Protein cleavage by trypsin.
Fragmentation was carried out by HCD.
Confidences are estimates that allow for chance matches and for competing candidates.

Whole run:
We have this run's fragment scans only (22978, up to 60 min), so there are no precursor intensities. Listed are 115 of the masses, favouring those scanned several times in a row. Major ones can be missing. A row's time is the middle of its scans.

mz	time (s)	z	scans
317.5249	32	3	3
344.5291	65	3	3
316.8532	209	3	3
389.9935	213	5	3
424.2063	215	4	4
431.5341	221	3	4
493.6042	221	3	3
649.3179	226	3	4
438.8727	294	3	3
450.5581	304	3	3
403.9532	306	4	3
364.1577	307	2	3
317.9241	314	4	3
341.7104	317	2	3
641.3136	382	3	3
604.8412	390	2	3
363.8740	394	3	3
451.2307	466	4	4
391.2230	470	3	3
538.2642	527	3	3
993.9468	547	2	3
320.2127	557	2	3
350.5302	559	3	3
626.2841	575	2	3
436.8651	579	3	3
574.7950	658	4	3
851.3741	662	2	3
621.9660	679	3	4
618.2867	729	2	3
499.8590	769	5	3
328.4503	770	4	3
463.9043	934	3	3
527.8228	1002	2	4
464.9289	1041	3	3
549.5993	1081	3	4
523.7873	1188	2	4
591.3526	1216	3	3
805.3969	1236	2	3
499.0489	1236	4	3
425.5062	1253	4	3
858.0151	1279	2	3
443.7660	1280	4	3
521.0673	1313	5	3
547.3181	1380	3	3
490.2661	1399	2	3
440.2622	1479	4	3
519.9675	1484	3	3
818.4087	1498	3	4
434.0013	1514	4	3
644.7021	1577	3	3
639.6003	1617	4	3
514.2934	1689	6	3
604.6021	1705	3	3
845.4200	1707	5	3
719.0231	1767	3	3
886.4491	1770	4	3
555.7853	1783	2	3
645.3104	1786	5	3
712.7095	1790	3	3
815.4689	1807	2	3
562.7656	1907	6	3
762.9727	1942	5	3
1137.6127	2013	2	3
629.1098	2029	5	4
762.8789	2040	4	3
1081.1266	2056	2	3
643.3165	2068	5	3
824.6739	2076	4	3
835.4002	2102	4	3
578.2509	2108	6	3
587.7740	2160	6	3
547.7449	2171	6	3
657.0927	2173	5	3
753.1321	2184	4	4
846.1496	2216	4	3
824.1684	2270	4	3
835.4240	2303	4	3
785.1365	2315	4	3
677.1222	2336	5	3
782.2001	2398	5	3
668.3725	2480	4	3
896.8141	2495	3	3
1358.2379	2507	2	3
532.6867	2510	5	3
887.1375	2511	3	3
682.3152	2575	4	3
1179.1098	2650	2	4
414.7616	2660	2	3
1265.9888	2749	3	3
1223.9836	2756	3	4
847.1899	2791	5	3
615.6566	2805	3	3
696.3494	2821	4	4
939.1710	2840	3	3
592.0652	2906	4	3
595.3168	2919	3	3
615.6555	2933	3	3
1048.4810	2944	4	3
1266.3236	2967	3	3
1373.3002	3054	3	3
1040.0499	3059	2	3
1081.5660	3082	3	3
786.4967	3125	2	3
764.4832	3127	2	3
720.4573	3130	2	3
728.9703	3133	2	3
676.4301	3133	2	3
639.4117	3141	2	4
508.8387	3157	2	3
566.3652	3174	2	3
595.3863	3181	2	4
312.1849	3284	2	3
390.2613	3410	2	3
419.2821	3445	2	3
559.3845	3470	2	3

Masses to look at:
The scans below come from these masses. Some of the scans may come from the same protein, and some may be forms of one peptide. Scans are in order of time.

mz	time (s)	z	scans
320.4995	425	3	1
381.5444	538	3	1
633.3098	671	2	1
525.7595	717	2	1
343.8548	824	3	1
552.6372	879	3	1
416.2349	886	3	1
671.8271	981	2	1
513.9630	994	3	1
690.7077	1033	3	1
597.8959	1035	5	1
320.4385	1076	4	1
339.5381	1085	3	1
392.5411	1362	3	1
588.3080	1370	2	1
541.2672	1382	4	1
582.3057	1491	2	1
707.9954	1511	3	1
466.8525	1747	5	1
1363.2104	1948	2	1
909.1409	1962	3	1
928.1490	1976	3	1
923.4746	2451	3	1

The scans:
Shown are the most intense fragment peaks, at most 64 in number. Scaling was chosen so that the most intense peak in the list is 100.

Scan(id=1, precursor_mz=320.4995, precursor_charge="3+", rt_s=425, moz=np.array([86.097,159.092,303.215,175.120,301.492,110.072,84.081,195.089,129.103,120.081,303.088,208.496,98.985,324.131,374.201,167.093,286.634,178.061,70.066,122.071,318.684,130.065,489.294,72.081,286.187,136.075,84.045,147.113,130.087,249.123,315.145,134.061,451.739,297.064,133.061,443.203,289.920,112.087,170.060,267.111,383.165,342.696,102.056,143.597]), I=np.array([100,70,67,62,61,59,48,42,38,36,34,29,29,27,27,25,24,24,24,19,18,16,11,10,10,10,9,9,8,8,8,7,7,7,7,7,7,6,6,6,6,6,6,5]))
Labelled peaks: y1 +R 175.120; y2 +K 303.215; y3 +W 489.294; y4(2+) +F 318.684; y6(2+) +HE 451.739; y6(3+) 301.492; b2 +GH 195.089; b3 +E 324.131; y2-17 286.187; y2-17(2+) 143.597; y5-18(2+) 374.201; a2 167.093; internal HE 267.111; imm E-18 84.045; imm K-17 84.081; imm E 102.056; imm H 110.072; imm R-17 112.087; imm F 120.081; imm W 159.092
Putative peptide: GHEFWKR, 0.99

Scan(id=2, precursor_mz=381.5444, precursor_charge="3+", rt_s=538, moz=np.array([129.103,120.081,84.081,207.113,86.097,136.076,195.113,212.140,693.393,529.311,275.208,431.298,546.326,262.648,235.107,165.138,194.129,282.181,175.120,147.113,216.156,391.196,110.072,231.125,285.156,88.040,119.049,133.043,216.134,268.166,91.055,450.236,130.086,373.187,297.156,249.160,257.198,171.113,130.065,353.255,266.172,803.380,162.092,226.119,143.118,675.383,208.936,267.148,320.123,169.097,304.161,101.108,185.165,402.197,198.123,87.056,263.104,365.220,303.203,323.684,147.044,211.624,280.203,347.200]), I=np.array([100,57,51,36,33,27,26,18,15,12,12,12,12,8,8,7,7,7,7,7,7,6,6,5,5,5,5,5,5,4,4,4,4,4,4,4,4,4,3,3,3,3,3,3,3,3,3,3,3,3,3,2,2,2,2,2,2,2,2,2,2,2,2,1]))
Labelled peaks: y1 +K 147.113; y2 +K 275.208; y4 +GV 431.298; y4(2+) 216.156; y5 +D 546.326; y6 +F 693.393; y6(2+) 347.200; b2 +SK 216.134; b4 +SF 450.236; y1-18 129.103; y1-17 130.086; y2-18 257.198; y6-18 675.383; b2-18 198.123; b3-18 285.156; internal FDG 320.123; imm K-17 84.081; imm D 88.040; imm K 101.108; imm F 120.081
Putative peptide: SKSFFDGVKK, 0.99

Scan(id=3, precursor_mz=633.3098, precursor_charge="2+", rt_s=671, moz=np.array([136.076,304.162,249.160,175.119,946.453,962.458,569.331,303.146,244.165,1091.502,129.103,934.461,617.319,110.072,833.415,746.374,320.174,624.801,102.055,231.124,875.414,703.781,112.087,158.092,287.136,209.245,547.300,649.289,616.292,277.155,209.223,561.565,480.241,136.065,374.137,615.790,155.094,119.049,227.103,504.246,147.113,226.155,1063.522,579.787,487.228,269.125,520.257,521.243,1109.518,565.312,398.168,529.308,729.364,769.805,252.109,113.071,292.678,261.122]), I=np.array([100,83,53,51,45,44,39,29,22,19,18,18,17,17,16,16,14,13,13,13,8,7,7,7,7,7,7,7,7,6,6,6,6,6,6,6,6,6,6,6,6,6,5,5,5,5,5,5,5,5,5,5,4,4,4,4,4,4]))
Labelled peaks: y1 +R 175.119; y2 +E 304.162; y4 +AE 504.246; y5 +L 617.319; y6 +E 746.374; y7 +E 875.414; y8 +A 946.453; b2 +YR 320.174; b4 +AE 520.257; b5 +E 649.289; b7 +LA 833.415; b8 +E 962.458; b9 +E 1091.502; y1-17 158.092; y2-17 287.136; b2-17 303.146; a8 934.461; prec-17(2+) 624.801; imm E 102.055; imm R-17 112.087; imm Y 136.076
Putative peptide: YRAEELAEER, 0.99

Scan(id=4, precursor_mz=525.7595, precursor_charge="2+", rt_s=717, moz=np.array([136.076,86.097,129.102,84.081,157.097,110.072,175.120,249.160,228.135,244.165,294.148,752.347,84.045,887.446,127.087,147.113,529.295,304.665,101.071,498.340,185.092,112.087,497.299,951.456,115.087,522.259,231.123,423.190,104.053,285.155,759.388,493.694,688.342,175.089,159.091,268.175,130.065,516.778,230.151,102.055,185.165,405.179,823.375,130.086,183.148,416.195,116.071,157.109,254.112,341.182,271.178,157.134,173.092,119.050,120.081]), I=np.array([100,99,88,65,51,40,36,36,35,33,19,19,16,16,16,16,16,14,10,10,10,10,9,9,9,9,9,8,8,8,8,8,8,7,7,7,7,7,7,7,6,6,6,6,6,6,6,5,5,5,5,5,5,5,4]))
Labelled peaks: y1 +K 147.113; y2 +M(ox) 294.148; y3 +E 423.190; y4 +V 522.259; y6 +TE 752.347; y7 +A 823.375; y9 +GA 951.456; b2 +VG 157.097; b3 +A 228.135; y1-17 130.086; y2-64 230.151; y3-18 405.179; y7-64 759.388; y9-64 887.446; a2 129.102; imm E-18 84.045; imm K-17 84.081; imm E 102.055; imm M 104.053
Putative peptide: VGAATEVEM(ox)K, 0.99

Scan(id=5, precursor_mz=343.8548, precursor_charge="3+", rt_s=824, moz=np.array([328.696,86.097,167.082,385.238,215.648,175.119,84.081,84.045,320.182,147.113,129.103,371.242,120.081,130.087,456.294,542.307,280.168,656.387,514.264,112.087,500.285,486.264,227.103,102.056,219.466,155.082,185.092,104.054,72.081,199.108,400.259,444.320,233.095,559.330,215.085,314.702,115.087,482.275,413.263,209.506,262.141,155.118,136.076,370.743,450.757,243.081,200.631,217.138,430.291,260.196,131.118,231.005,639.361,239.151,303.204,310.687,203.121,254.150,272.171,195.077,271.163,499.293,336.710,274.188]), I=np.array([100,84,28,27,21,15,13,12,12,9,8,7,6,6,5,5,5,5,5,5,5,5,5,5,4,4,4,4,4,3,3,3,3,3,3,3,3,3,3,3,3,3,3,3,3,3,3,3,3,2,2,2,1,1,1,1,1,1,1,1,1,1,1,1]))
Labelled peaks: y1 +R 175.119; y3 +VR 430.291; y3(2+) 215.648; y4 +E 559.330; y4(2+) 280.168; y5 +P 656.387; y5(2+) 328.696; y5(3+) 219.466; y6(2+) +L 385.238; y7(2+) +M 450.757; y3-17 413.263; y4-17 542.307; y4-18(2+) 271.163; y5-17 639.361; y5-17(2+) 320.182; b2-18 243.081; a1 102.056; a2 233.095; internal PE-28 199.108; internal PE 227.103; internal PEVR 482.275; imm V 72.081; imm E-18 84.045; imm L/I 86.097; imm M 104.054; imm R-17 112.087
Putative peptide: EMLPEVRR, 0.99

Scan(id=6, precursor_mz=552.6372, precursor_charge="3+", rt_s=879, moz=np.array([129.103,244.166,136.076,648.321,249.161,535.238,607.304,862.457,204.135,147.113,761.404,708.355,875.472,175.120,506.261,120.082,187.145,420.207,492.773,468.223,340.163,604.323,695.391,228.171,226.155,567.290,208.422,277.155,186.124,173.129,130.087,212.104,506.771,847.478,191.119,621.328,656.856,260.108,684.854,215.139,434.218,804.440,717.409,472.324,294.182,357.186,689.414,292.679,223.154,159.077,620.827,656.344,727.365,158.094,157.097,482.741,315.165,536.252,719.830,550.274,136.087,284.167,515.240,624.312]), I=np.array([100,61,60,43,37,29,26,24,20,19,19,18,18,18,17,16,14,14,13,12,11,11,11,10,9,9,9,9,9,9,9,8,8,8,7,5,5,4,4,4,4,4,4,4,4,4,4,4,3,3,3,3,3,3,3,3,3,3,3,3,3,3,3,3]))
Labelled peaks: y1 +K 147.113; y2 +G 204.135; y4 +SE 420.207; y5 +D 535.238; y6 +I 648.321; y7 +I 761.404; y8 +T 862.457; b2 +VK 228.171; b5(2+) +PNQ 284.167; b6 +Q 695.391; y1-18 129.103; y1-17 130.087; y2-18 186.124; y3-18 315.165; internal PNQ 340.163; internal PNQQ 468.223; internal PNQQV 567.290
Putative peptide: VKPNQQVTIIDSEGK, 0.99
Likely co-fragmented peptide: YRNIGISAHIDAGKTTTTER (4+), giving y1 175.120; b3 434.218; y4 506.261; b5 604.323; y5 607.304; y6 708.355; b6 717.409; b7 804.440; b8 875.472

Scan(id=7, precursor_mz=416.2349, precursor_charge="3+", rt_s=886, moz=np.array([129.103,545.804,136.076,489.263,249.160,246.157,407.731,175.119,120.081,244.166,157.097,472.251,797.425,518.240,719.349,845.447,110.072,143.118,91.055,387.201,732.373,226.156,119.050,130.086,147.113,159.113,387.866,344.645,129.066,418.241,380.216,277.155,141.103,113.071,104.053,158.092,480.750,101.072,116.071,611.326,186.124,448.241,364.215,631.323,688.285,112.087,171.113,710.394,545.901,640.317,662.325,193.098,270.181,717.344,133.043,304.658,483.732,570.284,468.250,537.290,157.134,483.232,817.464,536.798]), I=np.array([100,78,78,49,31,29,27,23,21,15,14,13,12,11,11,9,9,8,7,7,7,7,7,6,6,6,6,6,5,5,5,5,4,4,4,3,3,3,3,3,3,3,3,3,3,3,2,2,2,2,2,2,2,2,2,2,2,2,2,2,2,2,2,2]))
Labelled peaks: y1 +R 175.119; y2 +A 246.157; y4 +PE 472.251; y6(2+) +VR 364.215; y7(2+) +S 407.731; y8(2+) +Y 489.263; y9(2+) +L 545.804; b2 +GV 157.097; b3 +L 270.181; b10(2+) 536.798; y1-17 158.092; y5-17 611.326; y6-17 710.394; y7-17 797.425; y8-17(2+) 480.750; y9-17(2+) 537.290; a2 129.103; internal LY-28 249.160; internal LY 277.155; imm R-17 112.087; imm Y 136.076
Putative peptide: GVLYSVRPEAR, 0.99

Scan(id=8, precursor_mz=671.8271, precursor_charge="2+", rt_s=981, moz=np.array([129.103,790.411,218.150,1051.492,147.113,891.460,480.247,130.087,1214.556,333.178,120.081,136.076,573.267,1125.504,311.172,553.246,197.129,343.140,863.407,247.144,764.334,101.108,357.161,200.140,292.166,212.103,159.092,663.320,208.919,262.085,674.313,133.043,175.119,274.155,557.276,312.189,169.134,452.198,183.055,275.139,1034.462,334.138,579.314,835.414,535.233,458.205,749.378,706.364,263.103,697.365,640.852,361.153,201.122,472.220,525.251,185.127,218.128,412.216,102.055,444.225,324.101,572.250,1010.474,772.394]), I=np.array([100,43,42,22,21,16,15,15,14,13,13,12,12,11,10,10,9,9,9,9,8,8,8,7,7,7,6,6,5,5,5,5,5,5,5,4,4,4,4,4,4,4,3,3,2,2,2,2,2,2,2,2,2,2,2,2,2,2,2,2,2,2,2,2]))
Labelled peaks: y1 +K 147.113; y2 +A 218.150; y3 +D 333.178; y4 +F 480.247; y5 +V 579.314; y7 +PN 790.411; y8 +T 891.460; y9 +C(cam) 1051.492; y10 +Y 1214.556; b2 +KY 292.166; b3 +C(cam) 452.198; b4 +T 553.246; b6 +PN 764.334; b7 +V 863.407; b8 +F 1010.474; b9 +D 1125.504; y1-18 129.103; y1-17 130.087; y2-18 200.140; y2-17 201.122; y7-18 772.394; y9-17 1034.462; b2-18 274.155; b2-17 275.139; b4-18 535.233; a1 101.108; a4 525.251; a7 835.414; prec-17(2+) 663.320; internal PN 212.103; internal VF 247.144; internal C(cam)T 262.085; internal FD 263.103; internal PNV 311.172; internal YC(cam) 324.101; internal FDA 334.138; internal PNVFD 573.267; imm F 120.081; imm C(cam) 133.043; imm Y 136.076
Putative peptide: KYC(cam)TPNVFDAK, 0.99

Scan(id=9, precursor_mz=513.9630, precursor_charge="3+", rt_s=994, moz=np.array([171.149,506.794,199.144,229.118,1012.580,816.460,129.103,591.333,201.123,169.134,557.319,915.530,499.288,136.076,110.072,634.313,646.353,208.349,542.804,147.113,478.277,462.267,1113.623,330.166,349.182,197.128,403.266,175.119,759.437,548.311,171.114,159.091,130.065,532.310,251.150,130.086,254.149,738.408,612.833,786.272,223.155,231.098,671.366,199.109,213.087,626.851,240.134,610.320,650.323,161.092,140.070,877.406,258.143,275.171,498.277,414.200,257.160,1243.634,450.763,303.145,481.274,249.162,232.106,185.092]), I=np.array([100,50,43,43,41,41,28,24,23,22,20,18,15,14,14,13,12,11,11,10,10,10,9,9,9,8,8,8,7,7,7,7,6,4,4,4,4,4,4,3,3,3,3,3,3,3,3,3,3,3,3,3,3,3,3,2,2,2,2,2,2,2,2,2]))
Labelled peaks: y1 +K 147.113; y2 +Q 275.171; y3 +K 403.266; y4 +E 532.310; y5 +N 646.353; y6 +L 759.437; y7 +G 816.460; y8 +V 915.530; y9 +P 1012.580; y9(2+) 506.794; y10 +T 1113.623; y10(2+) 557.319; b2 +VV 199.144; y1-18 129.103; y1-17 130.086; y2-18 257.160; y2-17 258.143; y9-17(2+) 498.277; y10-18(2+) 548.311; y11-18(2+) 612.833; a2 171.149; internal PV-28 169.134; internal GL 171.114; internal PV 197.128; internal TP 199.109; internal VE-28 201.123; internal ET-18 213.087; internal VE 229.118; internal ET 231.098; internal PVG 254.149; internal VET 330.166; internal GLNE 414.200; internal PVGLN 481.274; internal PVGLNE 610.320
Putative peptide: VVVETPVGLNEKQK, 0.99

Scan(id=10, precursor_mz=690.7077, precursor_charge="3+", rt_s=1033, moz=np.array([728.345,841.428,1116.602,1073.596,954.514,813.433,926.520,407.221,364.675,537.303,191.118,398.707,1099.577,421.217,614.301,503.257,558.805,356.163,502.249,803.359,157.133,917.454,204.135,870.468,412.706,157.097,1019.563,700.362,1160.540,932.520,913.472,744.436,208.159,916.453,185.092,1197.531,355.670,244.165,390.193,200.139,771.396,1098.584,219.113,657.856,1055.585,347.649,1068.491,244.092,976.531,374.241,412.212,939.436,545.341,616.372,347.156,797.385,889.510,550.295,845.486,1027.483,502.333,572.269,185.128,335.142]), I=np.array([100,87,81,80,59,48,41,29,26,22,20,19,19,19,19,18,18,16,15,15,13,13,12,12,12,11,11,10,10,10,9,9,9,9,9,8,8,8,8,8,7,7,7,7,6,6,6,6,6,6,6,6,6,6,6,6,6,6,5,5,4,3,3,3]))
Labelled peaks: y2 +GK 204.135; y4 +AV 374.241; y5 +K(carb) 545.341; y8 +GAA 744.436; y9 +T 845.486; y10 +S 932.520; y12 +PS 1116.602; y12(2+) 558.805; b7 614.301; b8 +N 728.345; b8(2+) 364.675; b9 +I 841.428; b9(2+) 421.217; b10 +I 954.514; y12-18 1098.584; y12-17 1099.577; y12-17(2+) 550.295; b8-18(2+) 355.670; b8-17(2+) 356.163; b9-18(2+) 412.212; b9-17(2+) 412.706; a9 813.433; a10 926.520; internal VG 157.097; internal PS 185.092
Putative peptide: GGRGASQNIIPSSTGAAK(carb)AVGK, 0.90

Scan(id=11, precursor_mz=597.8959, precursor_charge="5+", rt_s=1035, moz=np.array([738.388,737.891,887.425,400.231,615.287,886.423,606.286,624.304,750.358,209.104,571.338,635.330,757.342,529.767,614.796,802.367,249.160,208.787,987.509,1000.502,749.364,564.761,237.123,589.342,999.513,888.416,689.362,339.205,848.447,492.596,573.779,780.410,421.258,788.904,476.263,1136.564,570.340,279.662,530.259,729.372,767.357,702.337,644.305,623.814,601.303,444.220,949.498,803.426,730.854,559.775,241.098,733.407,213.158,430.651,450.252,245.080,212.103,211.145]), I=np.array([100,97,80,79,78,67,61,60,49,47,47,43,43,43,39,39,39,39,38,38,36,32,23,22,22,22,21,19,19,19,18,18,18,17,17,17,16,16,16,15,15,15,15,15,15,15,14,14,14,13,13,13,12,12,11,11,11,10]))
Labelled peaks: y4 450.252; y6 +GQ 635.330; y7 +N 749.364; y8 +H 886.423; y9 +I 999.513; y10 +H 1136.564; y12(2+) +LQ 689.362; y13(2+) +P 737.891; b2 +HA 209.104; b4 +VI 421.258; b5(2+) +H 279.662; b8(2+) +NQS 444.220; b10(2+) +N(deam)G 530.259; b11(2+) +S 573.779; y11-17(2+) 624.304; y13-17(2+) 729.372; b11-18(2+) 564.761; b12-18(2+) 615.287; internal PLQ 339.205; internal PLQH 476.263; y13(2+) isotope 738.388
Putative peptide: HAVIHNQSN(deam)GSTYTPLQHIHNGQGAFR, 0.70; HAVIHNQSNGSTYTPLQHIHN(deam)GQGAFR, 0.10; HAVIHN(deam)QSNGSTYTPLQHIHNGQGAFR, 0.10
The fragments leave the site open.

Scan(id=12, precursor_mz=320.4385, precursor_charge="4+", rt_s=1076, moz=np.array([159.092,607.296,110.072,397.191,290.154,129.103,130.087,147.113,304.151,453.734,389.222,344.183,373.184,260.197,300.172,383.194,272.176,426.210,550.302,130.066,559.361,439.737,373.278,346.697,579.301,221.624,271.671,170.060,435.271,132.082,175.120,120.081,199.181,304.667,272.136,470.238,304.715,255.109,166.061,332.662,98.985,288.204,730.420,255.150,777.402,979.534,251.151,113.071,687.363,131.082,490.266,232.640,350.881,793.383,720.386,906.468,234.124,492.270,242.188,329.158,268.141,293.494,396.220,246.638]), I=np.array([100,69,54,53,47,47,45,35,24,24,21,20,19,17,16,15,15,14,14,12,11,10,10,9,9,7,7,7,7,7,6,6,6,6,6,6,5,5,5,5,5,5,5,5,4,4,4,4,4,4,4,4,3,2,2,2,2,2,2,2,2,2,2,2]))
Labelled peaks: y1 +K 147.113; y2 +I 260.197; y3 +L 373.278; y4 +W 559.361; y8(3+) 350.881; y9(3+) +D 389.222; b6 720.386; b7 +W 906.468; b7(2+) 453.734; y1-18 129.103; y1-17 130.087; y2-18 242.188; y4-17(2+) 271.671; internal DRT 373.184; internal DRTP 470.238; internal RTPH 492.270; imm H 110.072; imm W 159.092
Putative peptide: IDRTPHWLIK, 0.99

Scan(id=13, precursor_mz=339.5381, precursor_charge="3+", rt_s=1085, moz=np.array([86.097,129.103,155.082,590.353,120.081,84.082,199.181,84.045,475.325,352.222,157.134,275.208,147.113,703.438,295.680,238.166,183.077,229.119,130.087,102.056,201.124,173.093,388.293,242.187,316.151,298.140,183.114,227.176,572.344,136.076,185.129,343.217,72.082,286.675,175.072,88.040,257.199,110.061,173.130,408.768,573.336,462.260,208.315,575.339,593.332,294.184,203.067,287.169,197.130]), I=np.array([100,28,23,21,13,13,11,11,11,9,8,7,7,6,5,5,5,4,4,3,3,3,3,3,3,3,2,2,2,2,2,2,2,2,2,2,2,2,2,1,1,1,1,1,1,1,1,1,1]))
Labelled peaks: y1 +K 147.113; y2 +K 275.208; y3 +L 388.293; y4 +S 475.325; y4(2+) 238.166; y5 +D 590.353; y5(2+) 295.680; y6 +L 703.438; y6(2+) 352.222; y7(2+) +L 408.768; y1-18 129.103; y1-17 130.087; y2-18 257.199; y5-18 572.344; y5-18(2+) 286.675; y5-17(2+) 287.169; y6-18(2+) 343.217; b2-18 183.077; a1 102.056; a2 173.093; internal AL-28 157.134; internal SL-28 173.130; internal DS-28 175.072; internal SL-18 183.114; internal AL 185.129; internal LL-28 199.181; internal SL 201.124; internal DS 203.067; internal LL 227.176; internal LD 229.119; internal LK 242.187; internal LDS-18 298.140; internal LDS 316.151; imm E-18 84.045; imm K-17 84.082; imm L/I 86.097; imm D 88.040
Putative peptide: EALLDSLKK, 0.99

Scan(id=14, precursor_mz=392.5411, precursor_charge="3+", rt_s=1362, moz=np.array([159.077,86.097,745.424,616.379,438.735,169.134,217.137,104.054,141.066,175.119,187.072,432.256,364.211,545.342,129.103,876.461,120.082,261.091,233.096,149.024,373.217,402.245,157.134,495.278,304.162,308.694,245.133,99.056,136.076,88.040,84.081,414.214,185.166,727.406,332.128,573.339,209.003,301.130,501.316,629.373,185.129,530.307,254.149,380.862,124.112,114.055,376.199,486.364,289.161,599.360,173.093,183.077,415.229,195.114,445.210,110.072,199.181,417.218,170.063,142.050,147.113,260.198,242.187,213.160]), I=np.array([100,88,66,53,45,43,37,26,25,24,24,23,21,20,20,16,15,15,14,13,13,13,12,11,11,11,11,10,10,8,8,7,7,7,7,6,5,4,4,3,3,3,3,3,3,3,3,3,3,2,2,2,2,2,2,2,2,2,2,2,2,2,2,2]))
Labelled peaks: y1 +R 175.119; y2 +E 304.162; y3 +K 432.256; y4 +L 545.342; y5 +A 616.379; y5(2+) 308.694; y6 +E 745.424; y6(2+) 373.217; y7 +M 876.461; y7(2+) 438.735; y8(2+) +L 495.278; b2 +DA 187.072; y3-17 415.229; y5-17 599.360; y6-18 727.406; y6-18(2+) 364.211; a1 88.040; a2 159.077; internal AL-28 157.134; internal AL 185.129; internal LM-28 217.137; internal ME-28 233.096; internal LK 242.187; internal LM 245.133; internal ME 261.091; internal MEA 332.128; internal ALME 445.210; imm K-17 84.081; imm L/I 86.097; imm M 104.054
Putative peptide: DALMEALKER, 0.99

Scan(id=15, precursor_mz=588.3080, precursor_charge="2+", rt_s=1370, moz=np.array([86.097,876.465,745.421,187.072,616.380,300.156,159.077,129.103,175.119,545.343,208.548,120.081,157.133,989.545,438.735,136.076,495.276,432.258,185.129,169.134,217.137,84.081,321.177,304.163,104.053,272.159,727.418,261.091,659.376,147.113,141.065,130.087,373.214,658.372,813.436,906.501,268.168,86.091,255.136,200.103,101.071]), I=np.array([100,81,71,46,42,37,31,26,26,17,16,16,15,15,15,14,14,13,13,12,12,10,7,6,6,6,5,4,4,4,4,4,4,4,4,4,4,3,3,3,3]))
Same neutral mass as scan 14, at another charge and at about the same time. The peaks in common include that scan's y3, y4, y5, y6, y6(2+), y7, y7(2+) and y8(2+).
Labelled peaks: y1 +R 175.119; y2 +E 304.163; y3 +K 432.258; y4 +L 545.343; y5 +A 616.380; y6 +E 745.421; y6(2+) 373.214; y7 +M 876.465; y7(2+) 438.735; y8 +L 989.545; y8(2+) 495.276; b2 +DA 187.072; b3 +L 300.156; y6-18 727.418; a2 159.077; a3 272.159; internal AL-28 157.133; internal AL 185.129; internal ME 261.091; imm K-17 84.081; imm L/I 86.097; imm M 104.053
Putative peptide: DALMEALKER, 0.99

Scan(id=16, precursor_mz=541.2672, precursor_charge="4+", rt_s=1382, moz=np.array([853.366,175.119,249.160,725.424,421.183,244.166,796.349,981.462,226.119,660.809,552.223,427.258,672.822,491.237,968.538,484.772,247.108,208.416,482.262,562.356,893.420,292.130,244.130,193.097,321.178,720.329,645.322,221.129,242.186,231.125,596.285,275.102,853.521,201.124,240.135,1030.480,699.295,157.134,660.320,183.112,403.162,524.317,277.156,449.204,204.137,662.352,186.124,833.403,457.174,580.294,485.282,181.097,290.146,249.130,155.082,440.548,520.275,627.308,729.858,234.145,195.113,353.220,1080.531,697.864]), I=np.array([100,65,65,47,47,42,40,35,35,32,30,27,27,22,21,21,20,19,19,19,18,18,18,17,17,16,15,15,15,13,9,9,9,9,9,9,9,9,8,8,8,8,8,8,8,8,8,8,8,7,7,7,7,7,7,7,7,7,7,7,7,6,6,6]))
Labelled peaks: y1 +R 175.119; y2 +D 290.146; y3 +M 421.183; y4 +M 552.223; y5 +F 699.295; y6 +P 796.349; y7 +G 853.366; y8 +K 981.462; y8(2+) 491.237; y9 +V 1080.531; b2 +LK 242.186; b5 +EYQ 662.352; y10-18(2+) 596.285; y11-18(2+) 660.320; y11-17(2+) 660.809; b3-18 353.220; b5-17 645.322
Putative peptide: LKEYQYQEVKGPFMMDR, 0.99

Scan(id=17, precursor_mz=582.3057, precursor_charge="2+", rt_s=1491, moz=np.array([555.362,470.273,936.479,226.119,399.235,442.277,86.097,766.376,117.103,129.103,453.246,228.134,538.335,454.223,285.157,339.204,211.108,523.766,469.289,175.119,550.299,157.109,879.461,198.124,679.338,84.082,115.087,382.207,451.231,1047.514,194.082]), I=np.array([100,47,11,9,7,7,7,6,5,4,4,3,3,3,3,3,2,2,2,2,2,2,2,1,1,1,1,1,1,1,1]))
Labelled peaks: y1 +R 175.119; y3 +FE 451.231; y4 +V 550.299; y5 +E 679.338; y6 +S 766.376; y7 +L 879.461; y8 +G 936.479; b2 +VQ 228.134; b3 +G 285.157; y1-18 157.109; y9-17 1047.514; y9-18(2+) 523.766; b2-17 211.108; imm L/I 86.097
Putative peptide: VQGLSEVFER, 0.99

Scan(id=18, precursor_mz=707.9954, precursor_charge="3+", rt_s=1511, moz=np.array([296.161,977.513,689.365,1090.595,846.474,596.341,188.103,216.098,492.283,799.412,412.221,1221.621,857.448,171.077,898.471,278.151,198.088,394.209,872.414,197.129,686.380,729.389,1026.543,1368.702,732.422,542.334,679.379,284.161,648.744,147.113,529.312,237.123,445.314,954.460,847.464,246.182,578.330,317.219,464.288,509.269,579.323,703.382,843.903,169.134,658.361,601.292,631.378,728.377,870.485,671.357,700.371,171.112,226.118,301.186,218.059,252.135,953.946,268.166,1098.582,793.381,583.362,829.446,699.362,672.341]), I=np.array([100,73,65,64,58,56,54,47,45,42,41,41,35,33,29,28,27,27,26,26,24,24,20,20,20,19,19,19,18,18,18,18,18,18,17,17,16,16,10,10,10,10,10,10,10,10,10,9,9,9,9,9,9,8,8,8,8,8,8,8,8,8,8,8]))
Labelled peaks: y1 +K 147.113; y2 +V 246.182; y3 +A 317.219; y4 +K 445.314; y6 +GE 631.378; y7 +T 732.422; y8 +N 846.474; y9 +M 977.513; y10 +L 1090.595; y11 +M 1221.621; y12 +F 1368.702; y14(2+) +GC(cam) 793.381; y15(2+) +T 843.903; y16(2+) +G 872.414; y17(2+) +Y 953.946; b2 +NT 216.098; y8-17 829.446; b2-18 198.088; a2 188.103
Putative peptide: NTYGTGC(cam)FMLMNTGEKAVK, 0.99

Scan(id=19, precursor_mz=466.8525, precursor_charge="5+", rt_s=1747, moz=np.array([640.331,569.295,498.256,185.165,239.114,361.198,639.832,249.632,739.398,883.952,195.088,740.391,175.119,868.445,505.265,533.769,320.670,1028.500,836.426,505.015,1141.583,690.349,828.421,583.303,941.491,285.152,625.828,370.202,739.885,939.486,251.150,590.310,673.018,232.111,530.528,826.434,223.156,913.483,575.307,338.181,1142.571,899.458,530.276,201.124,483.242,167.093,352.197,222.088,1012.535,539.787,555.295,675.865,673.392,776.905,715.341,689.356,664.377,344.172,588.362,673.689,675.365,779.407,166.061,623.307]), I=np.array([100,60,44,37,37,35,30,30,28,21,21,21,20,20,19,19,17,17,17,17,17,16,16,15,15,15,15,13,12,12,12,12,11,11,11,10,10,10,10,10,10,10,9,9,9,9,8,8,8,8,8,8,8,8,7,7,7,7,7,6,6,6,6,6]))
Labelled peaks: y1 +R 175.119; y2 +W 361.198; y3 +H 498.256; y3(2+) 249.632; y4 +A 569.295; y4(2+) 285.152; y5 +A 640.331; y5(2+) 320.670; y6 +V 739.398; y6(2+) 370.202; y7 +E 868.445; y8 +A 939.486; y13(2+) 776.905; y14(2+) +V 826.434; y15(2+) +D 883.952; y17(3+) +HL 673.018; y2-17 344.172; y5-17 623.307; a2 185.165; internal VT 201.124; internal HL-28 223.156; internal TH 239.114; internal HL 251.150; internal VTH 338.181; internal THL 352.197
Putative peptide: LVTHLDVSREQLAEVAAHWR, 0.99

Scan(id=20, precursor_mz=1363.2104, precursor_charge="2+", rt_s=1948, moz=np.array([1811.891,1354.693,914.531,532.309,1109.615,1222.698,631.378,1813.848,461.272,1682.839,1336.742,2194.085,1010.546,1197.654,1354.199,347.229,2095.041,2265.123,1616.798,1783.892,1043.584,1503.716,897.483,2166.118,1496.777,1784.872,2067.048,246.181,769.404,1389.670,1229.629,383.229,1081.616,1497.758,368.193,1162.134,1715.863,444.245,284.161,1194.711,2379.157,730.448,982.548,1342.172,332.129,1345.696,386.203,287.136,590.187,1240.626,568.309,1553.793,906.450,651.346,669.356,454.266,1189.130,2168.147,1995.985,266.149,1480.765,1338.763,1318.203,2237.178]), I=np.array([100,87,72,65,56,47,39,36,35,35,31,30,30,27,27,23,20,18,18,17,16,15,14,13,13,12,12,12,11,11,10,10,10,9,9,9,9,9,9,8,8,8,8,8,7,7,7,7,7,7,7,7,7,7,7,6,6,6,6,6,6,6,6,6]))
Labelled peaks: y2 +VK 246.181; y3 +T 347.229; y4 +N 461.272; y5 +A 532.309; y6 +V 631.378; y7 +V 730.448; y9 +PS 914.531; y10 +E 1043.584; y12 +GE 1229.629; y13 +C(cam) 1389.670; y14 +N 1503.716; y15 +L 1616.798; y16 +V 1715.863; y21(2+) 1162.134; y22(2+) +A 1197.654; b3 +AME 332.129; b7 769.404; b9 +QI 1010.546; b10 +V 1109.615; b11 +L 1222.698; b12 +N 1336.742; b13 +C(cam) 1496.777; b14 +G 1553.793; b15 +E 1682.839; b16 +E 1811.891; b16(2+) 906.450; b18 +PS 1995.985; b19 +V 2095.041; b20 +V 2194.085; b21 +A 2265.123; b22 +N 2379.157; b23(2+) +T 1240.626; y4-17 444.245; y22-17(2+) 1189.130; a9 982.548; a10 1081.616; a11 1194.711; a16 1783.892; a19 2067.048; a20 2166.118; prec-18(2+) 1354.199; prec-17(2+) 1354.693; internal PSV-18 266.149; internal PSV 284.161; internal ANT 287.136; internal PSVV 383.229; internal VANT 386.203; internal PSVVA 454.266; internal PSVVAN 568.309
Putative peptide: AMEAPLRQIVLNC(cam)GEEPSVVANTVK, 0.99

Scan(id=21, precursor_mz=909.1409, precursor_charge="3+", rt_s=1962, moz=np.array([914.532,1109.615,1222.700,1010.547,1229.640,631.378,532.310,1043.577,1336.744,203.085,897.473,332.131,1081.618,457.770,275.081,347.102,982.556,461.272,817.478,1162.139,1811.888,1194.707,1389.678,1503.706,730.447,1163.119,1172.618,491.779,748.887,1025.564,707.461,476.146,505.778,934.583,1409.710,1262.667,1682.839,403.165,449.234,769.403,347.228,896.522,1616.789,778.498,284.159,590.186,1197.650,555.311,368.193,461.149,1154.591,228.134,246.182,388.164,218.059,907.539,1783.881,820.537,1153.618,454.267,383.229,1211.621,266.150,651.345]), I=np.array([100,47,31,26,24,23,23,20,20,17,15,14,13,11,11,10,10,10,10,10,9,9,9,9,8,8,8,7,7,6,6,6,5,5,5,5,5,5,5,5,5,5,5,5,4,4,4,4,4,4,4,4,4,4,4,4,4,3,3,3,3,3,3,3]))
Same neutral mass as scan 20, in a different charge state and at about the same time. Shared peaks include that scan's y7, y9, y10, y12, y13, y14, y15 and y22(2+).
Labelled peaks: y2 +VK 246.182; y3 +T 347.228; y4 +N 461.272; y5 +A 532.310; y6 +V 631.378; y7 +V 730.447; y8 +S 817.478; y9 +P 914.532; y9(2+) 457.770; y10 +E 1043.577; y11 +E 1172.618; y12 +G 1229.640; y13 +C(cam) 1389.678; y14 +N 1503.706; y15 +L 1616.789; y22(2+) 1197.650; b2 +AM 203.085; b3 +E 332.131; b4 +A 403.165; b7 +PLR 769.403; b8(2+) +Q 449.234; b9 +I 1010.547; b9(2+) 505.778; b10 +V 1109.615; b10(2+) 555.311; b11 +L 1222.700; b12 +N 1336.744; b13(2+) +C(cam) 748.887; b15 +GE 1682.839; b16 +E 1811.888; y9-18 896.522; y10-18 1025.564; y12-18 1211.621; y21-17(2+) 1153.618; a9 982.556; a10 1081.618; a11 1194.707; a16 1783.881; internal C(cam)G 218.059; internal LN 228.134; internal PSV-18 266.150; internal NC(cam) 275.081; internal PSV 284.159; internal C(cam)GE 347.102; internal PSVV 383.229; internal LNC(cam) 388.164; internal PSVVA 454.267; internal NC(cam)GE 461.149; internal C(cam)GEE 476.146; internal PLRQIV 707.461
Putative peptide: AMEAPLRQIVLNC(cam)GEEPSVVANTVK, 0.99

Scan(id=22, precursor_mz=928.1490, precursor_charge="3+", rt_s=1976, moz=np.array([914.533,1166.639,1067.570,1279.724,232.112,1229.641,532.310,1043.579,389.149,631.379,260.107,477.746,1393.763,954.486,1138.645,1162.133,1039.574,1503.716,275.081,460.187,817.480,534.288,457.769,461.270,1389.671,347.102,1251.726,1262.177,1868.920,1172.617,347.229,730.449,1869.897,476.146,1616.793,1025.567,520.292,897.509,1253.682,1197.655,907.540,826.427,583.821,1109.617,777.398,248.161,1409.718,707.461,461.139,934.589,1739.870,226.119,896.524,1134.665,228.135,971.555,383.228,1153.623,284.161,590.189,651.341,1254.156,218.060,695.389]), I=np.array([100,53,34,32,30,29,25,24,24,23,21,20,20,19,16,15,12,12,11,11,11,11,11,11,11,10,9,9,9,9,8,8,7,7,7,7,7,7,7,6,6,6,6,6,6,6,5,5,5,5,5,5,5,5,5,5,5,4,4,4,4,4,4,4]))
Relative to scan 20, the neutral mass is about 57.02 Da heavier. Shared peaks include that scan's y9, y10, y12, y13, y14, y15, y21(2+) and y22(2+). Moved by the same mass: scan 20's b3 to 389.149, b7 to 826.427, b9 to 1067.570, b10 to 1166.639, b11 to 1279.724.
Labelled peaks: y3 +TVK 347.229; y4 +N 461.270; y5 +A 532.310; y6 +V 631.379; y7 +V 730.449; y8 +S 817.480; y9 +P 914.533; y9(2+) 457.769; y10 +E 1043.579; y11 +E 1172.617; y12 +G 1229.641; y13 +C(cam) 1389.671; y14 +N 1503.716; y15 +L 1616.793; y21(2+) 1162.133; y22(2+) +A 1197.655; y23(2+) +E 1262.177; b2 +(cam)-AM 260.107; b3 +E 389.149; b4 +A 460.187; b7 +PLR 826.427; b8 +Q 954.486; b8(2+) 477.746; b9 +I 1067.570; b9(2+) 534.288; b10 +V 1166.639; b10(2+) 583.821; b11 +L 1279.724; b12 +N 1393.763; b13(2+) +C(cam) 777.398; b15 +GE 1739.870; b16 +E 1868.920; y9-18 896.524; y9-17 897.509; y10-18 1025.567; y21-17(2+) 1153.623; a2 232.112; a9 1039.574; a10 1138.645; a11 1251.726; internal C(cam)G 218.060; internal LN 228.135; internal NC(cam) 275.081; internal PSV 284.161; internal C(cam)GE 347.102; internal PSVV 383.228; internal C(cam)GEE 476.146; internal PLRQIV 707.461
Putative peptide: (cam)-AMEAPLRQIVLNC(cam)GEEPSVVANTVK, 0.65; AM(cam)EAPLRQIVLNC(cam)GEEPSVVANTVK, 0.05
The fragments leave the site open.

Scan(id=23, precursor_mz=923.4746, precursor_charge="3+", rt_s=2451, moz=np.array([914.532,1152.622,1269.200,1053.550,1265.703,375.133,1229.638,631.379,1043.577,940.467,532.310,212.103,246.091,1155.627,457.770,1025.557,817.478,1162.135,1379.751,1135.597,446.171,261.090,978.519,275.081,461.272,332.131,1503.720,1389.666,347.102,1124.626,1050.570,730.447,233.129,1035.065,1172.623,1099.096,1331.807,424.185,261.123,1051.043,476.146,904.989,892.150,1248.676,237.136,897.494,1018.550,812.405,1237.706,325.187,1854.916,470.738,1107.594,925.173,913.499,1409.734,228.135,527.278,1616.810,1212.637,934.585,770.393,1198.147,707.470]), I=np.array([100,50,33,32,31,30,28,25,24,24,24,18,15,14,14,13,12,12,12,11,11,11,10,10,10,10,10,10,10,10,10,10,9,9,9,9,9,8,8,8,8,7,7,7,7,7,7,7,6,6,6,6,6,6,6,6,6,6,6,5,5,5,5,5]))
Against scan 20, this peptide measures about 43.00 Da heavier. Recurring here: that scan's y7, y9, y10, y12, y13, y14, y15 and y21(2+). Moved by the same mass: that scan's b3 to 375.133, b7 to 812.405, b9 to 1053.550, b10 to 1152.622, b11 to 1265.703.
Labelled peaks: y4 461.272; y5 +A 532.310; y6 +V 631.379; y7 +V 730.447; y8 +S 817.478; y9 +P 914.532; y9(2+) 457.770; y10 +E 1043.577; y11 +E 1172.623; y12 +G 1229.638; y13 +C(cam) 1389.666; y14 +N 1503.720; y15 +L 1616.810; y21(2+) 1162.135; b2 +(carb)-AM 246.091; b3 +E 375.133; b4 +A 446.171; b7 +PLR 812.405; b8 +Q 940.467; b8(2+) 470.738; b9 +I 1053.550; b9(2+) 527.278; b10 +V 1152.622; b11 +L 1265.703; b12 +N 1379.751; b13(2+) +C(cam) 770.393; y10-18 1025.557; b10-17 1135.597; b11-17 1248.676; a10 1124.626; a11 1237.706; internal LN 228.135; internal ME 261.090; internal NC(cam) 275.081; internal C(cam)GE 347.102; internal C(cam)GEE 476.146
Putative peptide: (carb)-AMEAPLRQIVLNC(cam)GEEPSVVANTVK, 0.90

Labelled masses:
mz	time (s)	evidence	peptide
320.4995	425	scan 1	GHEFWKR
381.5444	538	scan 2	SKSFFDGVKK
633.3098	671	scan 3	YRAEELAEER
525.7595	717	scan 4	VGAATEVEM(ox)K
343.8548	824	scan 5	EMLPEVRR
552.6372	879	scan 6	VKPNQQVTIIDSEGK
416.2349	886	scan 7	GVLYSVRPEAR
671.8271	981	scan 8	KYC(cam)TPNVFDAK
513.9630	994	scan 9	VVVETPVGLNEKQK
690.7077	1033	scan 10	GGRGASQNIIPSSTGAAK(carb)AVGK
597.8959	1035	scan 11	HAVIHNQSN(deam)GSTYTPLQHIHNGQGAFR (site uncertain)
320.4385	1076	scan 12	IDRTPHWLIK
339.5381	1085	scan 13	EALLDSLKK
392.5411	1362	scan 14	DALMEALKER
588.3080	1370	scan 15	DALMEALKER
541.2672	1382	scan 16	LKEYQYQEVKGPFMMDR
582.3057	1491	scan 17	VQGLSEVFER
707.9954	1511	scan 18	NTYGTGC(cam)FMLMNTGEKAVK
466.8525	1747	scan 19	LVTHLDVSREQLAEVAAHWR
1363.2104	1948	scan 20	AMEAPLRQIVLNC(cam)GEEPSVVANTVK
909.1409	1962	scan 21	AMEAPLRQIVLNC(cam)GEEPSVVANTVK
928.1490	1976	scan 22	(cam)-AMEAPLRQIVLNC(cam)GEEPSVVANTVK (uncertain)
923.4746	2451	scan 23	(carb)-AMEAPLRQIVLNC(cam)GEEPSVVANTVK